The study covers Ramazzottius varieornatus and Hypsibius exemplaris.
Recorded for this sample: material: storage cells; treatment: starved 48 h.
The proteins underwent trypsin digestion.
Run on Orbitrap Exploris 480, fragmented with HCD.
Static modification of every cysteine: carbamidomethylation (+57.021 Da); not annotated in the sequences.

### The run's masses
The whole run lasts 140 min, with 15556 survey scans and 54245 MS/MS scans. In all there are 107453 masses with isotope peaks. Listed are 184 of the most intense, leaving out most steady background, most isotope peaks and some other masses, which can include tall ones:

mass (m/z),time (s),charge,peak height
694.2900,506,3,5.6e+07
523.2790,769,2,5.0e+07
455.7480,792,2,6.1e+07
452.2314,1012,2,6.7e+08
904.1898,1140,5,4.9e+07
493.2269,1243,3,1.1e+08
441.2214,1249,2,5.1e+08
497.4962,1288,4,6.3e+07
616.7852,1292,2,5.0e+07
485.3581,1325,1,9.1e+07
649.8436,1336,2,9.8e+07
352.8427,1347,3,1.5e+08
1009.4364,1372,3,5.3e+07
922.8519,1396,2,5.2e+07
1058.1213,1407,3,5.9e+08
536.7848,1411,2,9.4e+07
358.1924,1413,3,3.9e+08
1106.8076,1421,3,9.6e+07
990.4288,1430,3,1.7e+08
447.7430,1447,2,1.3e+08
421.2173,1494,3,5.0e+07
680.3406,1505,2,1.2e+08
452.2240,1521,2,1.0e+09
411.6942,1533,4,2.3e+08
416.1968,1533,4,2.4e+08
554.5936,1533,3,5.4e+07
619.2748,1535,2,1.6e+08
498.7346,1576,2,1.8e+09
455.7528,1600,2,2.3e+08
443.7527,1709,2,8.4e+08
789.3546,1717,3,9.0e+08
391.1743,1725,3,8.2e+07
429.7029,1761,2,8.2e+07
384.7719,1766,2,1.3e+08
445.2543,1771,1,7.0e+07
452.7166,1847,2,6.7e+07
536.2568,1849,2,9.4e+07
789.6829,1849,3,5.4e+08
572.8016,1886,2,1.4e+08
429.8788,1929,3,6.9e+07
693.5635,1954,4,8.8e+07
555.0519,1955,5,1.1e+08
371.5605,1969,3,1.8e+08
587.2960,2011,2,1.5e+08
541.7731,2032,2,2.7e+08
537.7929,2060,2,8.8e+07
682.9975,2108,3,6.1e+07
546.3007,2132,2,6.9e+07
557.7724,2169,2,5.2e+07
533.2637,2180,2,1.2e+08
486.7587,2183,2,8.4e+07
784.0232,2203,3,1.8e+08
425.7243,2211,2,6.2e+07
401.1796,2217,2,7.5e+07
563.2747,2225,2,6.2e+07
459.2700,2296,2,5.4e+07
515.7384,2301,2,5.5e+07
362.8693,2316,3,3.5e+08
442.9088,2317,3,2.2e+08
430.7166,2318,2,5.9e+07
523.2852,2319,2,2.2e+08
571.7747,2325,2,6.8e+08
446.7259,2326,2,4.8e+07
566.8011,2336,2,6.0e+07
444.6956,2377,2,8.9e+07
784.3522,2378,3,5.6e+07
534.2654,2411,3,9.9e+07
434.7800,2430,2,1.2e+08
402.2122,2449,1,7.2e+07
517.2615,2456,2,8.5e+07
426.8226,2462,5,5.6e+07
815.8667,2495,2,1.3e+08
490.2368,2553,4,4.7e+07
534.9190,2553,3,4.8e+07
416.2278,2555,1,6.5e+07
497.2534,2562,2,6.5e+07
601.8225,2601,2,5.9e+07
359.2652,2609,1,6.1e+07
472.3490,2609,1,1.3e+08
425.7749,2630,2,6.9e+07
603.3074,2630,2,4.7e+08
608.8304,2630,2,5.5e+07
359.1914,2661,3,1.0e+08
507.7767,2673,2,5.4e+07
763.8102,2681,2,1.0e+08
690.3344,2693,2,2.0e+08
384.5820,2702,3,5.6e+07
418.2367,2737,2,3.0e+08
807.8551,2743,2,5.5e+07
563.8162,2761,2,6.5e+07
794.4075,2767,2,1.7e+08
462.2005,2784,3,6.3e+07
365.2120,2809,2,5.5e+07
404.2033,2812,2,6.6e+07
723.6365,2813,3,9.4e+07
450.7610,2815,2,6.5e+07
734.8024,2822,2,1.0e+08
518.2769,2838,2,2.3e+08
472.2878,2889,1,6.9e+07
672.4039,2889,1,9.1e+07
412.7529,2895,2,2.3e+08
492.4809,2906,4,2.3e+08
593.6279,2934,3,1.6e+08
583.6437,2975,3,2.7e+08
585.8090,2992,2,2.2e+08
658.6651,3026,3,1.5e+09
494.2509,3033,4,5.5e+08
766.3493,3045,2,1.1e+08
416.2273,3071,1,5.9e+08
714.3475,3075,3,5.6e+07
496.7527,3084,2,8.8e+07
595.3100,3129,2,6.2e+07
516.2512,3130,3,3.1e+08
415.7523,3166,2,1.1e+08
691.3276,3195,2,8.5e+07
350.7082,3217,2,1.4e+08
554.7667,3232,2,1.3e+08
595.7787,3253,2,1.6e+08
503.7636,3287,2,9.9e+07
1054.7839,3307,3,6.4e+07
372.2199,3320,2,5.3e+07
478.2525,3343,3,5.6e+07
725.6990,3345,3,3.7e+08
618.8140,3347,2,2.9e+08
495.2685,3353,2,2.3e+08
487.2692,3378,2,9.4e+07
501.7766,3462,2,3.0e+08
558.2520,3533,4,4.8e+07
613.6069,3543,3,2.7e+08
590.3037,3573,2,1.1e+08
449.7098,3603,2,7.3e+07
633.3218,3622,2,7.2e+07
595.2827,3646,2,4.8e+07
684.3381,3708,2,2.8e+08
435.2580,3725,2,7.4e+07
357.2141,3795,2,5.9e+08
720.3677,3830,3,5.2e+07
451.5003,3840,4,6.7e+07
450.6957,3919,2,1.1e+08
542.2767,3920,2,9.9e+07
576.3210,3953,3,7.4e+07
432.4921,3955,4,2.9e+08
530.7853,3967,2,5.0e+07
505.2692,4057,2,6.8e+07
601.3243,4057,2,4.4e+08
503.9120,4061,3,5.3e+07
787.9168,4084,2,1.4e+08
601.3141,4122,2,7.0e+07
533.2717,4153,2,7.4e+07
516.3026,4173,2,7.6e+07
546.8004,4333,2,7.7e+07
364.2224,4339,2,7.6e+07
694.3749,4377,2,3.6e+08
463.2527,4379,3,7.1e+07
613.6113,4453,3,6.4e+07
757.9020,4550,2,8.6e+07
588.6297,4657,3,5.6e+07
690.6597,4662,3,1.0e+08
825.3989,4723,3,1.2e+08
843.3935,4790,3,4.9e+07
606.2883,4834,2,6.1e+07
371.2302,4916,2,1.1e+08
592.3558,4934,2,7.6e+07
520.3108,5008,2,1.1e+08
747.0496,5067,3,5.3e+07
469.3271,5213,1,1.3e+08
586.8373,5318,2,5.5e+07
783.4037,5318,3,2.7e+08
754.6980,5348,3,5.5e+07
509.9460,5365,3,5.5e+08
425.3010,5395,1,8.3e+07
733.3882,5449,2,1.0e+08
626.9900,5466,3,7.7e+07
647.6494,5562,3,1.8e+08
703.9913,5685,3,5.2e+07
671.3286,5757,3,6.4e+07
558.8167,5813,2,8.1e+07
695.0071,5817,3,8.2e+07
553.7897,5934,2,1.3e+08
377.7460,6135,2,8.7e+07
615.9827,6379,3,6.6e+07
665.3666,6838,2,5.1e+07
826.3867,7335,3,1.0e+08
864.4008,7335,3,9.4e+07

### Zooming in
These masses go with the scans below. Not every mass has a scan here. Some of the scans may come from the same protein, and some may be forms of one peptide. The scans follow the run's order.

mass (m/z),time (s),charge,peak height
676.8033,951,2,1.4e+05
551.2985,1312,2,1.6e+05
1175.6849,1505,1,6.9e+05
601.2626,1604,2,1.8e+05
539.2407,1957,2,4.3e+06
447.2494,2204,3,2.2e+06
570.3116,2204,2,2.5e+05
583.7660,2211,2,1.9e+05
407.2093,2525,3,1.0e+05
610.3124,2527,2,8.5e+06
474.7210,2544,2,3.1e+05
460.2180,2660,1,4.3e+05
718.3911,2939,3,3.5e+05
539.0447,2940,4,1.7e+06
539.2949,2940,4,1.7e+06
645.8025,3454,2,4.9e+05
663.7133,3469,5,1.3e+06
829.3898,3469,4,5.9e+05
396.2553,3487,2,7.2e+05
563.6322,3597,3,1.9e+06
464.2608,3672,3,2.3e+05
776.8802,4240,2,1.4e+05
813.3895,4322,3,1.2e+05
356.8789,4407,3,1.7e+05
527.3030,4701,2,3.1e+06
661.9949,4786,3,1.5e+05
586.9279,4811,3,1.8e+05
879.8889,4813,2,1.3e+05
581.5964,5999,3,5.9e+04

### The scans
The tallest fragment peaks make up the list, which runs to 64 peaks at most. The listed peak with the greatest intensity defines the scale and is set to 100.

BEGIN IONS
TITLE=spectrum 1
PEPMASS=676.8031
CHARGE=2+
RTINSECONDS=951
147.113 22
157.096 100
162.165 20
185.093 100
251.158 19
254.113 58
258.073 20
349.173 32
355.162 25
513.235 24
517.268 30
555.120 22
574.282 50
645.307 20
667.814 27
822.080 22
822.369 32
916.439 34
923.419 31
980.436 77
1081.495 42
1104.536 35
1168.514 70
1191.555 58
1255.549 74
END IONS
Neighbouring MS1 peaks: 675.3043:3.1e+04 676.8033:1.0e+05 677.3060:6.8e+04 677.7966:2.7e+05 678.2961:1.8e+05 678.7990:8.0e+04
Fragment matches:
m/z 147.113: y1 +K
m/z 349.173: y3 +SD
m/z 517.268: y5 +PA
m/z 574.282: y6 +G
m/z 822.369: y8 +TM(+15.99)
m/z 923.419: y9 +T
m/z 980.436: y10 +G
m/z 1081.495: y11 +T
m/z 1168.514: y12 +S
m/z 1255.549: y13 +S
m/z 185.093: b2 +PS
m/z 916.439: y10-CH4SO
m/z 1191.555: y13-CH4SO
m/z 254.113: b3-H2O
m/z 355.162: b4-H2O
m/z 513.235: b6-H2O
m/z 157.096: a2
Best match: PSSTGTTM(+15.99)GPASDK
Assignment confidence: confident, 99%
From: Succinate dehydrogenase [ubiquinone] iron-sulfur subunit, mitochondrial (RvY_10068-1, A0A1D1VBI7)

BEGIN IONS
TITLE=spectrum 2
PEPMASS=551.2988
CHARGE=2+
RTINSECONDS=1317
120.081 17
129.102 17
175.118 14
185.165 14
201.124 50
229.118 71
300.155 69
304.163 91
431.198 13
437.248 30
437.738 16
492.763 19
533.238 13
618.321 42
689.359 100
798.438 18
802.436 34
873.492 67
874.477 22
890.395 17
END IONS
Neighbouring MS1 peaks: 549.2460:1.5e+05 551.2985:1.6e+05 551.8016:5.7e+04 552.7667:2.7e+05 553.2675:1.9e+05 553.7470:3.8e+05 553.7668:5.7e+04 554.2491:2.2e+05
Fragment matches:
m/z 175.118: y1 +R
m/z 304.163: y2 +E
m/z 618.321: y5 +AKD
m/z 689.359: y6 +A
m/z 802.436: y7 +L
m/z 437.248: y8++ +A
m/z 229.118: b2 +VE
m/z 300.155: b3 +A
m/z 798.438: b8
m/z 492.763: y9-H2O++
m/z 201.124: a2
Best match: VEALAAKDER
Assignment confidence: confident, 99%
From: CAHS11 (RvY_12773-1, A0A1D1VMX5)

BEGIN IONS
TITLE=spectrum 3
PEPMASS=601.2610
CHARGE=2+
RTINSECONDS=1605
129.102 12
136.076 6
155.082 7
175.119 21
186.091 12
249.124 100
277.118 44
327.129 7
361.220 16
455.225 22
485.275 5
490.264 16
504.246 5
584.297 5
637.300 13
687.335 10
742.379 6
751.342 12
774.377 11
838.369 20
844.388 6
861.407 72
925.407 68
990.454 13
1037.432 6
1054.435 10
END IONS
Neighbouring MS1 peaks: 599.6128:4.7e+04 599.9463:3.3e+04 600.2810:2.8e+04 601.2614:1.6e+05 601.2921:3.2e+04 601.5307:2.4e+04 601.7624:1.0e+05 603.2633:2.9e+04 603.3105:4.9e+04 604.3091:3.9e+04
Fragment matches:
m/z 175.119: y1 +R
m/z 361.220: y3 +SV
m/z 490.264: y4 +E
m/z 637.300: y5 +M(+15.99)
m/z 751.342: y6 +N
m/z 838.369: y7 +S
m/z 925.407: y8 +S
m/z 1054.435: y9 +E
m/z 277.118: b2 +FE
m/z 774.377: y7-CH4SO
m/z 861.407: y8-CH4SO
m/z 990.454: y9-CH4SO
m/z 1037.432: y9-NH3
m/z 249.124: a2
Best match: FESSNM(+15.99)ESVR
Assignment confidence: confident, 99%
From: CAHS11 (RvY_12773-1, A0A1D1VMX5)

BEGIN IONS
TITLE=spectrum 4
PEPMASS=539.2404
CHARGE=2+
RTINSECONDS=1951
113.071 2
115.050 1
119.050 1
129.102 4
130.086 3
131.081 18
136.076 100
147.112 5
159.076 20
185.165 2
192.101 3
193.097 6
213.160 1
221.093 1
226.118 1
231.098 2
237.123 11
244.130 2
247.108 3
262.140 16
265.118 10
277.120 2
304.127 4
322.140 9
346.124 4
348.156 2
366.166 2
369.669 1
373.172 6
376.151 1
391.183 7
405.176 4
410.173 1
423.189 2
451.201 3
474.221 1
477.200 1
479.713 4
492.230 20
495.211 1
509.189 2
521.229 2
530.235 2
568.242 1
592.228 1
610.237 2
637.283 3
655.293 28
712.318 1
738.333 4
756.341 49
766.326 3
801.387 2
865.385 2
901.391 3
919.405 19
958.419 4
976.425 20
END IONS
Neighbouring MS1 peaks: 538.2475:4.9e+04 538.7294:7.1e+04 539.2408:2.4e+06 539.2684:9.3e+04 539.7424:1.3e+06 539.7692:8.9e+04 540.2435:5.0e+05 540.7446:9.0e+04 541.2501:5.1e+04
Fragment matches:
m/z 147.112: y1 +K
m/z 262.140: y2 +D
m/z 391.183: y3 +E
m/z 492.230: y4 +T
m/z 655.293: y5 +Y
m/z 756.341: y6 +T
m/z 919.405: y7 +Y
m/z 976.425: y8 +G
m/z 159.076: b2 +TG
m/z 322.140: b3 +Y
m/z 423.189: b4 +T
m/z 129.102: y1-H2O
m/z 130.086: y1-NH3
m/z 244.130: y2-H2O
m/z 373.172: y3-H2O
m/z 474.221: y4-H2O
m/z 637.283: y5-H2O
m/z 738.333: y6-H2O
m/z 369.669: y6-H2O++
m/z 901.391: y7-H2O
m/z 451.201: y7-H2O++
m/z 958.419: y8-H2O
m/z 479.713: y8-H2O++
m/z 304.127: b3-H2O
m/z 405.176: b4-H2O
m/z 568.242: b5-H2O
m/z 131.081: a2
m/z 530.235: precursor-H2O++
m/z 193.097: int. GY-CO
m/z 221.093: int. GY
m/z 231.098: int. TE
m/z 237.123: int. YT-CO
m/z 247.108: int. YT-H2O
m/z 265.118: int. YT
m/z 346.124: int. TED
m/z 348.156: int. TYT-H2O
m/z 366.166: int. TYT
m/z 495.211: int. TYTE
m/z 509.189: int. YTED
m/z 136.076: imm(Y)
Best match: TGYTYTEDK
Assignment confidence: confident, 99%
From: CAHS11 (RvY_12773-1, A0A1D1VMX5)

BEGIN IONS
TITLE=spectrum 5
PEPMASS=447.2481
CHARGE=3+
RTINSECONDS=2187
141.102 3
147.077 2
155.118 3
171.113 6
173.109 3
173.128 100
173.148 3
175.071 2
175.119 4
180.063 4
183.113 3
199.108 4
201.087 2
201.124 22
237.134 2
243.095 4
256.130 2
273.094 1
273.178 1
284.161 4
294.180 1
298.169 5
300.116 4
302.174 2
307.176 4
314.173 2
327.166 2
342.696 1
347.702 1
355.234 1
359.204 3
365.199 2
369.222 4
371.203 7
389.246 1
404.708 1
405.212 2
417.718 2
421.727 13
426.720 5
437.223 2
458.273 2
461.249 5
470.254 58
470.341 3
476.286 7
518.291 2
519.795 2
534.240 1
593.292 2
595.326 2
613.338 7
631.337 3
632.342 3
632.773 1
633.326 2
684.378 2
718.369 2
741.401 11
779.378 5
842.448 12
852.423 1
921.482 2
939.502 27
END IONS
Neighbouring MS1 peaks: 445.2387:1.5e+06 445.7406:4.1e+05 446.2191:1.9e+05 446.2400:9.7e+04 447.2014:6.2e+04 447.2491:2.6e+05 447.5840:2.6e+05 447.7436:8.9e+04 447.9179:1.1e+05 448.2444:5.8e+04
Fragment matches:
m/z 175.119: y1 +R
m/z 389.246: y3 +TI
m/z 476.286: y4 +S
m/z 613.338: y5 +H
m/z 307.176: y5++
m/z 684.378: y6 +A
m/z 342.696: y6++
m/z 741.401: y7 +G
m/z 371.203: y7++
m/z 842.448: y8 +T
m/z 421.727: y8++
m/z 939.502: y9 +P
m/z 470.254: y9++
m/z 519.795: y10++ +V
m/z 201.124: b2 +TV
m/z 302.174: b3 +T
m/z 458.273: y4-H2O
m/z 595.326: y5-H2O
m/z 298.169: y5-H2O++
m/z 921.482: y9-H2O
m/z 461.249: y9-H2O++
m/z 183.113: b2-H2O
m/z 284.161: b3-H2O
m/z 173.128: a2
m/z 171.113: int. PT-CO
m/z 199.108: int. PT
m/z 256.130: int. PTG
m/z 327.166: int. PTGA
Best match: TVTVPTGAHSTIR
Assignment confidence: confident, 99%
From: CAHS11 (RvY_12773-1, A0A1D1VMX5)

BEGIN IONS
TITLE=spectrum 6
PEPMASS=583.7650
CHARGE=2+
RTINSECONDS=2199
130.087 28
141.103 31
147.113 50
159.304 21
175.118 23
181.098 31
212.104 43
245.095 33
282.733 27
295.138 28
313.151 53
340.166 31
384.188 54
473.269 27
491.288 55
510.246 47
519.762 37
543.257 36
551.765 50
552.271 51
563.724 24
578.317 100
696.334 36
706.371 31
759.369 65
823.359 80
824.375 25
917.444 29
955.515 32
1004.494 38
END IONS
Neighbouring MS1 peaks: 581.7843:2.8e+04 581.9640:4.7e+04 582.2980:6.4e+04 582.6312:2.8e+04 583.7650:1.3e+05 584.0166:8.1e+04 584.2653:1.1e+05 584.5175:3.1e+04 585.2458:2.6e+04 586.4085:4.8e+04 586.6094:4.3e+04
Fragment matches: no ion series assigned
Best match: no peptide assigned

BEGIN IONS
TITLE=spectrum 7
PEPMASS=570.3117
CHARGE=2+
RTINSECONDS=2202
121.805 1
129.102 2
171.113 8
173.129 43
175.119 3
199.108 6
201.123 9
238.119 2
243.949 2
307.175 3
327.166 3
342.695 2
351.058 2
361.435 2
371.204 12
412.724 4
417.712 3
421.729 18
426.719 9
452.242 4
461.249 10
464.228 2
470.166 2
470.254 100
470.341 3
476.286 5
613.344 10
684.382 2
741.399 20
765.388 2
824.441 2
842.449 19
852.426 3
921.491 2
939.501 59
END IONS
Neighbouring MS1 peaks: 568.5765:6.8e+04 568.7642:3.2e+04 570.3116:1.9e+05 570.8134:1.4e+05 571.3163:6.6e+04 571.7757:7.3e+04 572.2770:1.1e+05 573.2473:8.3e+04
Relative to scan 5, this peptide measures about 200.11 Da lighter. The two peak together, so the shorter may have broken off the longer in the ion source. Shared peaks include scan 5's y6, y6++, y7, y7++, y8, y8++, y9 and y9++.
Fragment matches:
m/z 175.119: y1 +R
m/z 476.286: y4 +STI
m/z 613.344: y5 +H
m/z 307.175: y5++
m/z 684.382: y6 +A
m/z 342.695: y6++
m/z 741.399: y7 +G
m/z 371.204: y7++
m/z 842.449: y8 +T
m/z 421.729: y8++
m/z 939.501: y9 +P
m/z 470.254: y9++
m/z 201.123: b2 +TV
m/z 852.426: b9
m/z 426.719: b9++
m/z 824.441: y8-H2O
m/z 412.724: y8-H2O++
m/z 921.491: y9-H2O
m/z 461.249: y9-H2O++
m/z 417.712: b9-H2O++
m/z 173.129: a2
m/z 171.113: int. PT-CO
m/z 199.108: int. PT
m/z 327.166: int. PTGA
m/z 464.228: int. PTGAH
Best match: TVPTGAHSTIR
Assignment confidence: confident, 99%
From: CAHS11 (RvY_12773-1, A0A1D1VMX5)

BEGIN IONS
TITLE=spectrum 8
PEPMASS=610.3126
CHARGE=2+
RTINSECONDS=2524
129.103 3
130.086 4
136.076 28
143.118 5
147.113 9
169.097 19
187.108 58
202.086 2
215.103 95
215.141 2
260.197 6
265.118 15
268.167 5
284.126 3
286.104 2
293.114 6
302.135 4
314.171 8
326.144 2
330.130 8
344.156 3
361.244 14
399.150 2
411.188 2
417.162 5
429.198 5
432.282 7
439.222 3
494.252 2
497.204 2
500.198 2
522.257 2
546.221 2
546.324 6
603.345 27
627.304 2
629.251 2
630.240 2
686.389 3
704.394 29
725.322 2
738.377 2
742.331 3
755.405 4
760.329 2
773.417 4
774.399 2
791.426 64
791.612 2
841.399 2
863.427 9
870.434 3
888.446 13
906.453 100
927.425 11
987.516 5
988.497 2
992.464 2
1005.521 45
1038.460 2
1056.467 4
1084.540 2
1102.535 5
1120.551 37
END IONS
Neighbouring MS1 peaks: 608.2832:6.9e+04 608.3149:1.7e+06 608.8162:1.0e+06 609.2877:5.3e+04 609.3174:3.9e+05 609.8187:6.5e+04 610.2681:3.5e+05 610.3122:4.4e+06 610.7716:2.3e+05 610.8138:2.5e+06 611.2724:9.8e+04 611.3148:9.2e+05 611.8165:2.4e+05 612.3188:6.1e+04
Fragment matches:
m/z 147.113: y1 +K
m/z 260.197: y2 +L
m/z 361.244: y3 +T
m/z 432.282: y4 +A
m/z 546.324: y5 +N
m/z 603.345: y6 +G
m/z 704.394: y7 +T
m/z 791.426: y8 +S
m/z 906.453: y9 +D
m/z 1005.521: y10 +V
m/z 1120.551: y11 +D
m/z 215.103: b2 +VD
m/z 314.171: b3 +V
m/z 429.198: b4 +D
m/z 129.103: y1-H2O
m/z 130.086: y1-NH3
m/z 686.389: y7-H2O
m/z 773.417: y8-H2O
m/z 774.399: y8-NH3
m/z 888.446: y9-H2O
m/z 987.516: y10-H2O
m/z 988.497: y10-NH3
m/z 1102.535: y11-H2O
m/z 411.188: b4-H2O
m/z 187.108: a2
m/z 215.141: int. TL
m/z 284.126: int. VDS-H2O
m/z 302.135: int. VDS
m/z 330.130: int. DVD
m/z 344.156: int. TGNA
m/z 417.162: int. DVDS
Best match: VDVDSTGNATLK
Assignment confidence: confident, 99%
From: CAHS11 (RvY_12773-1, A0A1D1VMX5)

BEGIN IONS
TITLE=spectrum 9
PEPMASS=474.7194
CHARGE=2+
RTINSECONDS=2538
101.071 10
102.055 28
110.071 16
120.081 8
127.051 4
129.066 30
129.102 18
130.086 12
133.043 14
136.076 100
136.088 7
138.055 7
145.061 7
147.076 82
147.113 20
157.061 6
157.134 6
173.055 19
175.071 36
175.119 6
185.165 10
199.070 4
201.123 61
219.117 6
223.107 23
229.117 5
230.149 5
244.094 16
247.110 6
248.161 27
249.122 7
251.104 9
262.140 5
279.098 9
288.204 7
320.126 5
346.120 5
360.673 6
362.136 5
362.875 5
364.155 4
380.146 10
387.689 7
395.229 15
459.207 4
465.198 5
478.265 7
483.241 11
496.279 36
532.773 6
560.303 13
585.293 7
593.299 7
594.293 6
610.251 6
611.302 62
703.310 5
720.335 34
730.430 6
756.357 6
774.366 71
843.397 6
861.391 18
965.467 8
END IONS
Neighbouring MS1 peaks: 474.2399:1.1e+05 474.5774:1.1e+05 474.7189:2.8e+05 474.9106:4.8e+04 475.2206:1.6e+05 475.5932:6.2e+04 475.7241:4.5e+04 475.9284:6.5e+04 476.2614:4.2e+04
Fragment matches:
m/z 147.113: y1 +K
m/z 248.161: y2 +T
m/z 395.229: y3 +F
m/z 496.279: y4 +T
m/z 611.302: y5 +D
m/z 774.366: y6 +Y
m/z 387.689: y6++
m/z 861.391: y7 +S
m/z 175.071: b2 +SS
m/z 129.102: y1-H2O
m/z 130.086: y1-NH3
m/z 230.149: y2-H2O
m/z 478.265: y4-H2O
m/z 593.299: y5-H2O
m/z 756.357: y6-H2O
m/z 843.397: y7-H2O
m/z 157.061: b2-H2O
m/z 320.126: b3-H2O
m/z 147.076: a2
m/z 223.107: int. SY-CO
m/z 249.122: int. TF
m/z 251.104: int. SY
m/z 279.098: int. YD
m/z 362.136: int. YDT-H2O
m/z 380.146: int. YDT
m/z 465.198: int. DTFT
m/z 120.081: imm(F)
m/z 136.076: imm(Y)
Best match: SSYDTFTK
Assignment confidence: confident, 99%
From: Peptidase M13 N-terminal domain-containing protein (RvY_04050-1, A0A1D1UTS5)

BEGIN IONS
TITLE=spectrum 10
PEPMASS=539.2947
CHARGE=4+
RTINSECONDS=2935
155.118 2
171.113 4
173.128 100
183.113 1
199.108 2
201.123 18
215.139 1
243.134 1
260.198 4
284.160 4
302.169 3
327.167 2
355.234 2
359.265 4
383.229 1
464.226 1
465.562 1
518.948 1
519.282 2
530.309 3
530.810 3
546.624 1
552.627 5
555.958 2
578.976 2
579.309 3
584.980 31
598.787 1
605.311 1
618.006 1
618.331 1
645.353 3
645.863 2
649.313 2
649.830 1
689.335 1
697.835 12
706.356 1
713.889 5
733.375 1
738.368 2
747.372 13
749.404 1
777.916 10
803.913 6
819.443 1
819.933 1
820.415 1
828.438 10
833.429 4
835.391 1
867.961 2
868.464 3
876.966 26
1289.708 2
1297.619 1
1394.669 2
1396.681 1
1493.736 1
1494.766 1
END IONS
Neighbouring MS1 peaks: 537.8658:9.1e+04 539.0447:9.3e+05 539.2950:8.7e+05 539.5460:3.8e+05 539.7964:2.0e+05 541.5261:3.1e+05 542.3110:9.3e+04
Fragment matches:
m/z 260.198: y2 +IK
m/z 359.265: y3 +V
m/z 1289.708: y11
m/z 645.353: y11++
m/z 713.889: y12++ +H
m/z 749.404: y13++ +A
m/z 777.916: y14++ +G
m/z 518.948: y14+++
m/z 828.438: y15++ +T
m/z 552.627: y15+++
m/z 876.966: y16++ +P
m/z 584.980: y16+++
m/z 618.006: y17+++ +V
m/z 201.123: b2 +TV
m/z 302.169: b3 +T
m/z 819.443: y15-H2O++
m/z 819.933: y15-NH3++
m/z 867.961: y16-H2O++
m/z 868.464: y16-NH3++
m/z 183.113: b2-H2O
m/z 284.160: b3-H2O
m/z 383.229: b4-H2O
m/z 173.128: a2
m/z 171.113: int. PT-CO
m/z 199.108: int. PT
m/z 215.139: int. TI
m/z 327.167: int. PTGA
m/z 464.226: int. PTGAH
m/z 519.282: y14+++ isotope
Best match: TVTVPTGAHSTIREQTDVIK as its M+1 isotope
Assignment confidence: confident, 99%
From: CAHS11 (RvY_12773-1, A0A1D1VMX5)

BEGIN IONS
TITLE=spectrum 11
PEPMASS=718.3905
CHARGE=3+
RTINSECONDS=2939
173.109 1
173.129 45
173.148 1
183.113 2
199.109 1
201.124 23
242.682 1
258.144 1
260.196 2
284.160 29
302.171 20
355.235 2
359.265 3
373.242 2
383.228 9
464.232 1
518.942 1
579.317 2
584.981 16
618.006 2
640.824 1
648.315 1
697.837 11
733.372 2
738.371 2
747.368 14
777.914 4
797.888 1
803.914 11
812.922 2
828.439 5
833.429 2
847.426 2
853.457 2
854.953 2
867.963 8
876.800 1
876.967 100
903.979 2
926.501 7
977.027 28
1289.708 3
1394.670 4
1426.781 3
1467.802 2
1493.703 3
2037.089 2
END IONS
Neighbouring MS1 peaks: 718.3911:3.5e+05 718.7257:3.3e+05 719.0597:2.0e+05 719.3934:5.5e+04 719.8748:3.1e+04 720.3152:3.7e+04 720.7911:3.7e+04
Compared with scan 5, this peptide measures about 813.43 Da heavier. Shared peaks include that scan's b2 and b3. Moved by the same mass, divided by the ion's charge: that scan's y4 to 1289.708 (y11 here), y7++ to 777.914 (y14++ here), y8++ to 828.439 (y15++ here), y9++ to 876.967 (y16++ here), y10++ to 926.501 (y17++ here).
Fragment matches:
m/z 260.196: y2 +IK
m/z 359.265: y3 +V
m/z 1289.708: y11
m/z 777.914: y14++ +GAH
m/z 828.439: y15++ +T
m/z 876.967: y16++ +P
m/z 926.501: y17++ +V
m/z 618.006: y17+++
m/z 977.027: y18++ +T
m/z 201.124: b2 +TV
m/z 302.171: b3 +T
m/z 867.963: y16-H2O++
m/z 183.113: b2-H2O
m/z 284.160: b3-H2O
m/z 383.228: b4-H2O
m/z 173.129: a2
m/z 199.109: int. PT
Best match: TVTVPTGAHSTIREQTDVIK
Assignment confidence: fairly confident, 90%
From: CAHS11 (RvY_12773-1, A0A1D1VMX5)

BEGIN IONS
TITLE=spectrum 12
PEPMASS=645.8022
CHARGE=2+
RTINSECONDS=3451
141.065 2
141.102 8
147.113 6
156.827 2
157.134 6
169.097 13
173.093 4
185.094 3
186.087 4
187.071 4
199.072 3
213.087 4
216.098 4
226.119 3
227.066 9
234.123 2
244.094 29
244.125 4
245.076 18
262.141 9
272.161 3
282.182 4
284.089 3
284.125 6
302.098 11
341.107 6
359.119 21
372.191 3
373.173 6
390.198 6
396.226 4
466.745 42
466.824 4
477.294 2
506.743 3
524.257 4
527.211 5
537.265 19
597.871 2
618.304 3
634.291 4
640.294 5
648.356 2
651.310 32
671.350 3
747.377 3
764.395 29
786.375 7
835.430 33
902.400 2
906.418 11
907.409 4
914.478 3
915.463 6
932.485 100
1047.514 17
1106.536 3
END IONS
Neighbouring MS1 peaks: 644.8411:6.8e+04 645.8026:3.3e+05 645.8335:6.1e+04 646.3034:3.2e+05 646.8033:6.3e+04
Fragment matches:
m/z 147.113: y1 +K
m/z 262.141: y2 +D
m/z 390.198: y3 +Q
m/z 537.265: y4 +F
m/z 651.310: y5 +N
m/z 764.395: y6 +L
m/z 835.430: y7 +A
m/z 932.485: y8 +P
m/z 466.745: y8++
m/z 1047.514: y9 +D
m/z 524.257: y9++
m/z 244.094: b3 +GGE
m/z 359.119: b4 +D
m/z 527.211: b6 +PA
m/z 640.294: b7 +L
m/z 372.191: y3-H2O
m/z 373.173: y3-NH3
m/z 634.291: y5-NH3
m/z 747.377: y6-NH3
m/z 914.478: y8-H2O
m/z 915.463: y8-NH3
m/z 341.107: b4-H2O
m/z 216.098: a3
m/z 141.102: int. PA-CO
m/z 169.097: int. PA
m/z 185.094: int. DP-CO
m/z 187.071: int. GE
m/z 213.087: int. DP
m/z 227.066: int. ED-H2O
m/z 245.076: int. ED
m/z 282.182: int. PAL
m/z 284.089: int. GED-H2O
m/z 284.125: int. DPA
m/z 302.098: int. GED
m/z 396.226: int. PALN
m/z 671.350: int. PALNFQ
Best match: GGEDPALNFQDK
Assignment confidence: confident, 99%
From: CAHS11 (RvY_12773-1, A0A1D1VMX5)

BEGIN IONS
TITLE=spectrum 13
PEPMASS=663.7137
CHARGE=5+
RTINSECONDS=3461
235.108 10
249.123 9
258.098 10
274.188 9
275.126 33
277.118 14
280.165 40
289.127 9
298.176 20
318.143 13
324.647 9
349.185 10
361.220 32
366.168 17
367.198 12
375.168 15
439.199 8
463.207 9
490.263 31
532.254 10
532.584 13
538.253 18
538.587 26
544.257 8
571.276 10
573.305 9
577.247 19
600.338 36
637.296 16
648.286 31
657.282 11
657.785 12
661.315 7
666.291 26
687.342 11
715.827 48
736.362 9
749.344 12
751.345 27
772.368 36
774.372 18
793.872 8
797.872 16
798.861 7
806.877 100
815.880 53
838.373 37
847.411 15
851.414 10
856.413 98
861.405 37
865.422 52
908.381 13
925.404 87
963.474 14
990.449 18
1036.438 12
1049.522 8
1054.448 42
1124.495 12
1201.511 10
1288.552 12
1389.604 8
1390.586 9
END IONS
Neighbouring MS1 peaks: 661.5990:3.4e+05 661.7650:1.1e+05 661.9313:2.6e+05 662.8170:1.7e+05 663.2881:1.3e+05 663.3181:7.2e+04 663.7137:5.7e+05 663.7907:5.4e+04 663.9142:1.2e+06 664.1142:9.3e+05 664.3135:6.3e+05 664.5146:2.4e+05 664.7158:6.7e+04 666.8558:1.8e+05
Compared with scan 3, this peptide measures about 2113.02 Da heavier. Shared peaks include that scan's y3, y4, y5, y6, y7, y8 and y9.
Fragment matches:
m/z 274.188: y2 +VR
m/z 361.220: y3 +S
m/z 490.263: y4 +E
m/z 637.296: y5 +M(+15.99)
m/z 751.345: y6 +N
m/z 838.373: y7 +S
m/z 925.404: y8 +S
m/z 1054.448: y9 +E
m/z 1201.511: y10 +F
m/z 1288.552: y11 +S
m/z 1389.604: y12 +T
m/z 275.126: b2 +HH
m/z 463.207: b4 +TS
m/z 577.247: b6 +GG
m/z 289.127: b6++
m/z 648.286: b7 +A
m/z 324.647: b7++
m/z 749.344: b8 +T
m/z 375.168: b8++
m/z 439.199: b9++ +Q
m/z 666.291: b13++
m/z 715.827: b14++ +V
m/z 772.368: b15++ +I
m/z 815.880: b16++ +S
m/z 544.257: b16+++
m/z 865.422: b17++ +V
m/z 963.474: b19++ +PV
m/z 687.342: y6-CH4SO
m/z 774.372: y7-CH4SO
m/z 861.405: y8-CH4SO
m/z 908.381: y8-NH3
m/z 990.449: y9-CH4SO
m/z 1036.438: y9-H2O
m/z 366.168: b8-H2O++
m/z 657.282: b13-H2O++
m/z 657.785: b13-NH3++
m/z 806.877: b16-H2O++
m/z 856.413: b17-H2O++
m/z 235.108: int. SF
m/z 249.123: int. FE-CO
m/z 277.118: int. FE
m/z 280.165: int. PVT-H2O
m/z 298.176: int. PVT
Best match: HHTSGGATQSETHVISVPVTSFESSNM(+15.99)ESVR
Assignment confidence: confident, 99%
From: CAHS11 (RvY_12773-1, A0A1D1VMX5)

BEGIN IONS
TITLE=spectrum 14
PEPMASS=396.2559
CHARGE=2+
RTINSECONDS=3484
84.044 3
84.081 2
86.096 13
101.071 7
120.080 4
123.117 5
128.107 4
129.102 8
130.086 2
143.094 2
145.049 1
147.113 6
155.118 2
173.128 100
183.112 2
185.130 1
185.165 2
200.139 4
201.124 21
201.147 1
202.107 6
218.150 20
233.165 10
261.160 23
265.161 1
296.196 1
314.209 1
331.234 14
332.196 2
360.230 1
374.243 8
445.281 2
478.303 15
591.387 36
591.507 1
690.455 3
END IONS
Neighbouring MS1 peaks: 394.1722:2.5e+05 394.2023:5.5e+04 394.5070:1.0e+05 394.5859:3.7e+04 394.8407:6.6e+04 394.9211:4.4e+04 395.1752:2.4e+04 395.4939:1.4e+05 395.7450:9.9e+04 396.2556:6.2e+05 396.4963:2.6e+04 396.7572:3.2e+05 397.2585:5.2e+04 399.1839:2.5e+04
Fragment matches:
m/z 147.113: y1 +K
m/z 218.150: y2 +A
m/z 331.234: y3 +I
m/z 478.303: y4 +F
m/z 591.387: y5 +I
m/z 296.196: y5++
m/z 690.455: y6 +V
m/z 201.124: b2 +TV
m/z 314.209: b3 +I
m/z 129.102: y1-H2O
m/z 130.086: y1-NH3
m/z 200.139: y2-H2O
m/z 183.112: b2-H2O
m/z 173.128: a2
m/z 185.130: int. IA
m/z 233.165: int. IF-CO
m/z 261.160: int. IF
m/z 332.196: int. FIA
m/z 360.230: int. VIF
m/z 374.243: int. IFI
m/z 445.281: int. IFIA
m/z 84.081: imm(K-NH3)
m/z 86.096: imm(L/I)
m/z 120.080: imm(F)
Best match: TVIFIAK
Assignment confidence: confident, 99%
From: 40S ribosomal protein S7 (RvY_18605-1, A0A1D1W6E3)

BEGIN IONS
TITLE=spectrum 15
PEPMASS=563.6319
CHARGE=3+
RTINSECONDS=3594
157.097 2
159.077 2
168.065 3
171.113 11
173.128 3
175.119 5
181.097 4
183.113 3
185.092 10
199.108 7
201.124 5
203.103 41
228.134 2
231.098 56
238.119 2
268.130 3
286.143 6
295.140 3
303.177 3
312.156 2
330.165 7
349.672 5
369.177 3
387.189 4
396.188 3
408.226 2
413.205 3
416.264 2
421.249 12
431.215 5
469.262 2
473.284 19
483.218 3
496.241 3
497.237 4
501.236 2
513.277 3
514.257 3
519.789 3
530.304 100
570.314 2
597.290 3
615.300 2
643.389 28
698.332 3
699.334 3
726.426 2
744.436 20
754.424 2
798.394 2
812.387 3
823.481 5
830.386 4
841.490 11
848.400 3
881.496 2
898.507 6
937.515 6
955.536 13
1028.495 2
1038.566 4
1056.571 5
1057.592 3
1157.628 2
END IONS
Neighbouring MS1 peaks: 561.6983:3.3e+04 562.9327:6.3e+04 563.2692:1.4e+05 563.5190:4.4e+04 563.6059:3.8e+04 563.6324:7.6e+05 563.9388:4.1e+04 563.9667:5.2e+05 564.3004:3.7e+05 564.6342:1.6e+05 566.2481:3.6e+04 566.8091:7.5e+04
Fragment matches:
m/z 175.119: y1 +R
m/z 303.177: y2 +Q
m/z 416.264: y3 +L
m/z 473.284: y4 +G
m/z 530.304: y5 +G
m/z 643.389: y6 +I
m/z 744.436: y7 +T
m/z 841.490: y8 +P
m/z 421.249: y8++
m/z 898.507: y9 +G
m/z 955.536: y10 +G
m/z 1056.571: y11 +T
m/z 1157.628: y12 +T
m/z 231.098: b2 +TE
m/z 330.165: b3 +V
m/z 431.215: b4 +T
m/z 848.400: b9
m/z 513.277: y5-NH3
m/z 726.426: y7-H2O
m/z 823.481: y8-H2O
m/z 937.515: y10-H2O
m/z 469.262: y10-H2O++
m/z 1038.566: y11-H2O
m/z 519.789: y11-H2O++
m/z 570.314: y12-H2O++
m/z 312.156: b3-H2O
m/z 413.205: b4-H2O
m/z 514.257: b5-H2O
m/z 615.300: b6-H2O
m/z 830.386: b9-H2O
m/z 1028.495: b11-H2O
m/z 203.103: a2
m/z 159.077: int. TG
m/z 171.113: int. IG
m/z 173.128: int. VT-CO
m/z 181.097: int. PT-H2O
m/z 183.113: int. VT-H2O
m/z 199.108: int. PT
m/z 201.124: int. VT
m/z 228.134: int. IGG
Best match: TEVTTTTGGPTIGGLQR
Assignment confidence: confident, 99%
From: CAHS11 (RvY_12773-1, A0A1D1VMX5)

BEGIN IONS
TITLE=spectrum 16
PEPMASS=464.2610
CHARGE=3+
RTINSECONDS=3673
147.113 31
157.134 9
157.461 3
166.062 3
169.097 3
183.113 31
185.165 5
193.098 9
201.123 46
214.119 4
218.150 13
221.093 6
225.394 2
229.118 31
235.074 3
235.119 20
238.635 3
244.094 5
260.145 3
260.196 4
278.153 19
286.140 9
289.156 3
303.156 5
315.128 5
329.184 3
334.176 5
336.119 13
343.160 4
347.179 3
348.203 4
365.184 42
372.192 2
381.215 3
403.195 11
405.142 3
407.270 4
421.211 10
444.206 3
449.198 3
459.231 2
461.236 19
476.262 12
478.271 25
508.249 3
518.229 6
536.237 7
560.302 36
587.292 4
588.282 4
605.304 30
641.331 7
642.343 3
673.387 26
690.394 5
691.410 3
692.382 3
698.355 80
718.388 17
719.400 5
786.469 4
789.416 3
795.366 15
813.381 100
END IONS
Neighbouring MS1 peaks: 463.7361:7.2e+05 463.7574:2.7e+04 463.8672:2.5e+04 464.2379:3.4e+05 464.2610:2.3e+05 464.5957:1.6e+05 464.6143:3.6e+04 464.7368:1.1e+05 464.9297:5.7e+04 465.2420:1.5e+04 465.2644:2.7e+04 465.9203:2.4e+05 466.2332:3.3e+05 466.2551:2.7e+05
Fragment matches:
m/z 147.113: y1 +K
m/z 218.150: y2 +A
m/z 461.236: y4 +NE
m/z 560.302: y5 +V
m/z 673.387: y6 +L
m/z 786.469: y7 +L
m/z 235.119: b2 +PH
m/z 348.203: b3 +L
m/z 476.262: b4 +Q
m/z 238.635: b4++
m/z 605.304: b5 +E
m/z 303.156: b5++
m/z 718.388: b6 +L
m/z 201.123: y2-NH3
m/z 329.184: y3-H2O
m/z 444.206: y4-NH3
m/z 459.231: b4-NH3
m/z 587.292: b5-H2O
m/z 588.282: b5-NH3
m/z 690.394: a6
m/z 315.128: int. NEA
m/z 343.160: int. VNE
m/z 508.249: int. HLQE
Best match: PHLQELLVNEAK
Assignment confidence: confident, 99%
From: 40S ribosomal protein S7 (RvY_18605-1, A0A1D1W6E3)

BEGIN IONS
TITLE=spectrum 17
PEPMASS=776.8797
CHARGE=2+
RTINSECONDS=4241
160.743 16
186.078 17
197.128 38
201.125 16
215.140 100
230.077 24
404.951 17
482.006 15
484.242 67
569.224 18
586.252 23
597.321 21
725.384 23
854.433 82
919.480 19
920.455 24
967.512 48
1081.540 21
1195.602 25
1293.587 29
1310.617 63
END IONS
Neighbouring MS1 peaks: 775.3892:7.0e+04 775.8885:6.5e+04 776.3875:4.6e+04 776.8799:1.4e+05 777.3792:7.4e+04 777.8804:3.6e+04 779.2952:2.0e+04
Fragment matches: no ion series assigned
Best match: not identified

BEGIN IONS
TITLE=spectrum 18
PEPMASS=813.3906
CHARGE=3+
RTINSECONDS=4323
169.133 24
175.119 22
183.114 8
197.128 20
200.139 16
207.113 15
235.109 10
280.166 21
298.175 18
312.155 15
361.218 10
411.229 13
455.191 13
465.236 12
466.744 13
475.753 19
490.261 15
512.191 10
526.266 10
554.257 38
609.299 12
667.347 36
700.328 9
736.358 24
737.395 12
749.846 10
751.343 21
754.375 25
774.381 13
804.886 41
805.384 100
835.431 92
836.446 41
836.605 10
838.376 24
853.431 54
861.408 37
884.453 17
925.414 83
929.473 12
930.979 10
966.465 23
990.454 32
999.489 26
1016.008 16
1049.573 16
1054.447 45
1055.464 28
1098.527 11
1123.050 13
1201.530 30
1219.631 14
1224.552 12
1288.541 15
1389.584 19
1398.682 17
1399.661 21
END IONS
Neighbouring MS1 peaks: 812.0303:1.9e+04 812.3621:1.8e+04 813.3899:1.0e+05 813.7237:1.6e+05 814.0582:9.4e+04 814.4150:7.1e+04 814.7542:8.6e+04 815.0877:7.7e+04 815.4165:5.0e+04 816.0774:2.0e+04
Against scan 13, this peptide measures about 876.38 Da lighter. Shared peaks include scan 13's y4, y6, y7, y8, y9, y10, y11 and y12.
Fragment matches:
m/z 175.119: y1 +R
m/z 361.218: y3 +SV
m/z 490.261: y4 +E
m/z 751.343: y6 +NM(+15.99)
m/z 838.376: y7 +S
m/z 925.414: y8 +S
m/z 1054.447: y9 +E
m/z 1201.530: y10 +F
m/z 1288.541: y11 +S
m/z 1389.584: y12 +T
m/z 455.191: b4
m/z 554.257: b5 +V
m/z 667.347: b6 +I
m/z 754.375: b7 +S
m/z 853.431: b8 +V
m/z 475.753: b9++ +P
m/z 1049.573: b10 +V
m/z 774.381: y7-CH4SO
m/z 861.408: y8-CH4SO
m/z 990.454: y9-CH4SO
m/z 1224.552: y11-CH4SO
m/z 736.358: b7-H2O
m/z 835.431: b8-H2O
m/z 466.744: b9-H2O++
m/z 1219.631: b12-H2O
m/z 526.266: a5
m/z 169.133: int. VP-CO
m/z 197.128: int. VP
m/z 207.113: int. SF-CO
m/z 235.109: int. SF
m/z 280.166: int. PVT-H2O
m/z 298.175: int. PVT
Best match: SETHVISVPVTSFESSNM(+15.99)ESVR
Assignment confidence: confident, 99%
From: CAHS11 (RvY_12773-1, A0A1D1VMX5)

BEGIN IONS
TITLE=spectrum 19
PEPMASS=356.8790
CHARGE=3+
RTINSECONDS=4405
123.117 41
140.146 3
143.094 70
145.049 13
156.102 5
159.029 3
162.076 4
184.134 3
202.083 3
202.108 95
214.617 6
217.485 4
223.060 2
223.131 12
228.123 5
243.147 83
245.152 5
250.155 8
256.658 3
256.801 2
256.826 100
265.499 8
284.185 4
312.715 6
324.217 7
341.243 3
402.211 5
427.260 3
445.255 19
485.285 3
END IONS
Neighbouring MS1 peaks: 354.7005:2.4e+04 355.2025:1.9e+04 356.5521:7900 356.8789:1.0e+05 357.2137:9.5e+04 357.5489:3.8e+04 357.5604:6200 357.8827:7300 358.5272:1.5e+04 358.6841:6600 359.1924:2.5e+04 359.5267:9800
Fragment matches: no ion series assigned
Best match: no peptide assigned

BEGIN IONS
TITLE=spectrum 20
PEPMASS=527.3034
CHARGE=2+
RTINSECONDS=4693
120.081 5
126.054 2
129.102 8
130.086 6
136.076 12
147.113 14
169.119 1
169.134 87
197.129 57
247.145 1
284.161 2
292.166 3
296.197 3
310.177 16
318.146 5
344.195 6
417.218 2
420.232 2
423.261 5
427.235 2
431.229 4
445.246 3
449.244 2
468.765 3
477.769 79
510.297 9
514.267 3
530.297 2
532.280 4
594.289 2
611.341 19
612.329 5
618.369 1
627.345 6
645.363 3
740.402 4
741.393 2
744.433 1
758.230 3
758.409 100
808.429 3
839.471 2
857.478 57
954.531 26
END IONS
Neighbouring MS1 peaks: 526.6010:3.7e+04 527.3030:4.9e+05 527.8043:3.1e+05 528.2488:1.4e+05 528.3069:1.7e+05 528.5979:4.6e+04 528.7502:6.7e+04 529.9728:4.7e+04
Fragment matches:
m/z 147.113: y1 +K
m/z 310.177: y2 +Y
m/z 423.261: y3 +L
m/z 510.297: y4 +S
m/z 611.341: y5 +T
m/z 758.409: y6 +F
m/z 857.478: y7 +V
m/z 954.531: y8 +P
m/z 477.769: y8++
m/z 197.129: b2 +VP
m/z 296.197: b3 +V
m/z 744.433: b7
m/z 129.102: y1-H2O
m/z 130.086: y1-NH3
m/z 292.166: y2-H2O
m/z 740.402: y6-H2O
m/z 839.471: y7-H2O
m/z 468.765: y8-H2O++
m/z 169.134: a2
m/z 247.145: int. VF
m/z 344.195: int. PVF
m/z 445.246: int. PVFT
m/z 532.280: int. PVFTS
m/z 645.363: int. PVFTSL
m/z 120.081: imm(F)
m/z 136.076: imm(Y)
Best match: VPVFTSLYK
Assignment confidence: confident, 99%
From: 40S ribosomal protein S7 (RvY_18605-1, A0A1D1W6E3)

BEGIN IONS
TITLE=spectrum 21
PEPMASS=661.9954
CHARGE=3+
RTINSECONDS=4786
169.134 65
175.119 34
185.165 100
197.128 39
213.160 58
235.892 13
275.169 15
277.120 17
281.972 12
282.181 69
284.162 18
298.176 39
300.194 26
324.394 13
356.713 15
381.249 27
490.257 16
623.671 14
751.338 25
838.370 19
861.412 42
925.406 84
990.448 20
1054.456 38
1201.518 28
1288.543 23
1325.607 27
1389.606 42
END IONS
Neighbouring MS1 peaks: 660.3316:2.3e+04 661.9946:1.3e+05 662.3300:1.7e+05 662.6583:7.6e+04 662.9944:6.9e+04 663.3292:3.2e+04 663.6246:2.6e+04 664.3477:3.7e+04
Relative to scan 18, the neutral mass is about 454.19 Da lighter. Recurring here: scan 18's y4, y6, y7, y8, y9, y10, y11 and y12. Moved by the same mass: that scan's b6 to 213.160 (b2 here), b7 to 300.194 (b3 here).
Fragment matches:
m/z 175.119: y1 +R
m/z 490.257: y4 +ESV
m/z 751.338: y6 +NM(+15.99)
m/z 838.370: y7 +S
m/z 925.406: y8 +S
m/z 1054.456: y9 +E
m/z 1201.518: y10 +F
m/z 1288.543: y11 +S
m/z 1389.606: y12 +T
m/z 213.160: b2 +VI
m/z 300.194: b3 +S
m/z 861.412: y8-CH4SO
m/z 990.448: y9-CH4SO
m/z 1325.607: y12-CH4SO
m/z 282.181: b3-H2O
m/z 381.249: b4-H2O
m/z 185.165: a2
m/z 169.134: int. VP-CO
m/z 197.128: int. VP
m/z 277.120: int. FE
m/z 284.162: int. SVP
m/z 298.176: int. PVT
Best match: VISVPVTSFESSNM(+15.99)ESVR
Assignment confidence: confident, 99%
From: CAHS11 (RvY_12773-1, A0A1D1VMX5)

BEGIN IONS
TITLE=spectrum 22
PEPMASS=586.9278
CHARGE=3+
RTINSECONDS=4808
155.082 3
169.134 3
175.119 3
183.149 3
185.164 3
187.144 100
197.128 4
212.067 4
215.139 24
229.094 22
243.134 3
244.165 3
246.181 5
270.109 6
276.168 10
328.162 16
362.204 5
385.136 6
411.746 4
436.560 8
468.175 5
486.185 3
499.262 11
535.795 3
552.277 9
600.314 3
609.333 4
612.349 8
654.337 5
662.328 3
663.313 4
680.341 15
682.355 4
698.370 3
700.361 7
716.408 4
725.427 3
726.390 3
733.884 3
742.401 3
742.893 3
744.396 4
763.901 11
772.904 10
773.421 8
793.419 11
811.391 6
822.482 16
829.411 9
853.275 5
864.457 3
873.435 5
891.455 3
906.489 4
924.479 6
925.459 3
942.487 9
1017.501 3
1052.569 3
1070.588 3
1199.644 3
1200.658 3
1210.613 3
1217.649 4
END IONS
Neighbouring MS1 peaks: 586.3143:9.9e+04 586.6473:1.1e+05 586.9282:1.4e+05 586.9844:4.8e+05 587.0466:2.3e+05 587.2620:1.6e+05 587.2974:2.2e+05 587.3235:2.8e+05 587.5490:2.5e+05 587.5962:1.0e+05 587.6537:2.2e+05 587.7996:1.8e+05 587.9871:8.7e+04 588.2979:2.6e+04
Fragment matches:
m/z 175.119: y1 +R
m/z 276.168: y2 +T
m/z 552.277: y4 +FE
m/z 680.341: y5 +Q
m/z 793.419: y6 +L
m/z 906.489: y7 +I
m/z 853.275: b7
m/z 662.328: y5-H2O
m/z 663.313: y5-NH3
m/z 155.082: b2-CH4SO
Best match: AM(+15.99)NDM(+15.99)EEILQFETR
Assignment confidence: fairly confident, 90%
From: Peptidase M13 N-terminal domain-containing protein (RvY_04050-1, A0A1D1UTS5)

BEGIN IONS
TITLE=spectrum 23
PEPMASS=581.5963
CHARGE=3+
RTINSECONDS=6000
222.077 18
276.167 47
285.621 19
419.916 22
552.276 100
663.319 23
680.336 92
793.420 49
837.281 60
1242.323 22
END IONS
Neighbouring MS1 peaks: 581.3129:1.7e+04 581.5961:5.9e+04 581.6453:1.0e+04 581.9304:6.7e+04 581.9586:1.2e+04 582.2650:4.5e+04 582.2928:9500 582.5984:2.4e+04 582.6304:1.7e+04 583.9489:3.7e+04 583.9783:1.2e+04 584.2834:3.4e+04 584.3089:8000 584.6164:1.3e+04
Fragment matches:
m/z 276.167: y2 +TR
m/z 552.276: y4 +FE
m/z 680.336: y5 +Q
m/z 793.420: y6 +L
m/z 837.281: b7
m/z 663.319: y5-NH3
Best match: AMNDM(+15.99)EEILQFETR
Assignment confidence: tentative, 50%
Other possibilities: AM(+15.99)NDMEEILQFETR (tentative, 40%)
From: Peptidase M13 N-terminal domain-containing protein (RvY_04050-1, A0A1D1UTS5)

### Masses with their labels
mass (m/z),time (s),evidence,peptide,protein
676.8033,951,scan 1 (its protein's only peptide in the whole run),PSSTGTTM(+15.99)GPASDK,"Succinate dehydrogenase [ubiquinone] iron-sulfur subunit, mitochondrial (A0A1D1VBI7) (rests on one peptide)"
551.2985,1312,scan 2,VEALAAKDER,CAHS11 (A0A1D1VMX5)
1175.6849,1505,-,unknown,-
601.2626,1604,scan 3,FESSNM(+15.99)ESVR,CAHS11 (A0A1D1VMX5)
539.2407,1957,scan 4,TGYTYTEDK,CAHS11 (A0A1D1VMX5)
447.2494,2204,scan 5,TVTVPTGAHSTIR,CAHS11 (A0A1D1VMX5)
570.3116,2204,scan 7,TVPTGAHSTIR,CAHS11 (A0A1D1VMX5)
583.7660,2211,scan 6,unknown,-
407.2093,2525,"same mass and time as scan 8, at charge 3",VDVDSTGNATLK,CAHS11 (A0A1D1VMX5)
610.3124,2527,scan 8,VDVDSTGNATLK,CAHS11 (A0A1D1VMX5)
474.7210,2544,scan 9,SSYDTFTK,Peptidase M13 N-terminal domain-containing protein (A0A1D1UTS5)
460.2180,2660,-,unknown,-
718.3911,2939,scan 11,TVTVPTGAHSTIREQTDVIK,CAHS11 (A0A1D1VMX5)
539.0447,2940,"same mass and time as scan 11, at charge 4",TVTVPTGAHSTIREQTDVIK,CAHS11 (A0A1D1VMX5)
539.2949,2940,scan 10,TVTVPTGAHSTIREQTDVIK as its M+1 isotope,CAHS11 (A0A1D1VMX5)
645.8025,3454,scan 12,GGEDPALNFQDK,CAHS11 (A0A1D1VMX5)
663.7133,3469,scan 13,HHTSGGATQSETHVISVPVTSFESSNM(+15.99)ESVR,CAHS11 (A0A1D1VMX5)
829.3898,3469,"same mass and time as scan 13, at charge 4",HHTSGGATQSETHVISVPVTSFESSNM(+15.99)ESVR,CAHS11 (A0A1D1VMX5)
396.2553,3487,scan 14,TVIFIAK,40S ribosomal protein S7 (A0A1D1W6E3)
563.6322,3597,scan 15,TEVTTTTGGPTIGGLQR,CAHS11 (A0A1D1VMX5)
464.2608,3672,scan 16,PHLQELLVNEAK,40S ribosomal protein S7 (A0A1D1W6E3)
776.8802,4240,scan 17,unknown,-
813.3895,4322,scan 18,SETHVISVPVTSFESSNM(+15.99)ESVR,CAHS11 (A0A1D1VMX5)
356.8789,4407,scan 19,unknown,-
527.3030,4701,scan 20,VPVFTSLYK,40S ribosomal protein S7 (A0A1D1W6E3)
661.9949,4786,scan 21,VISVPVTSFESSNM(+15.99)ESVR,CAHS11 (A0A1D1VMX5)
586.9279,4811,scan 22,AM(+15.99)NDM(+15.99)EEILQFETR,Peptidase M13 N-terminal domain-containing protein (A0A1D1UTS5)
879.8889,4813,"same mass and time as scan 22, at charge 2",AM(+15.99)NDM(+15.99)EEILQFETR,Peptidase M13 N-terminal domain-containing protein (A0A1D1UTS5)
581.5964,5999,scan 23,AMNDM(+15.99)EEILQFETR (site uncertain),Peptidase M13 N-terminal domain-containing protein (A0A1D1UTS5)

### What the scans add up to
- Scans 2, 3, 4, 5, 7, 8, 10, 11, 12, 13, 15, 18 and 21: 12 peptides of CAHS11 (RvY_12773-1, A0A1D1VMX5). These scans cover residues 14-25, 32-43, 133-209 and 266-275 of its 403 residues.
- Scans 9, 22 and 23: 2 peptides of Peptidase M13 N-terminal domain-containing protein (RvY_04050-1, A0A1D1UTS5). These scans cover residues 157-164 and 313-326 of its 783 residues.
- Scans 14, 16 and 20: 3 peptides of 40S ribosomal protein S7 (RvY_18605-1, A0A1D1W6E3). These scans cover residues 44-55, 96-102 and 174-182 of its 198 residues.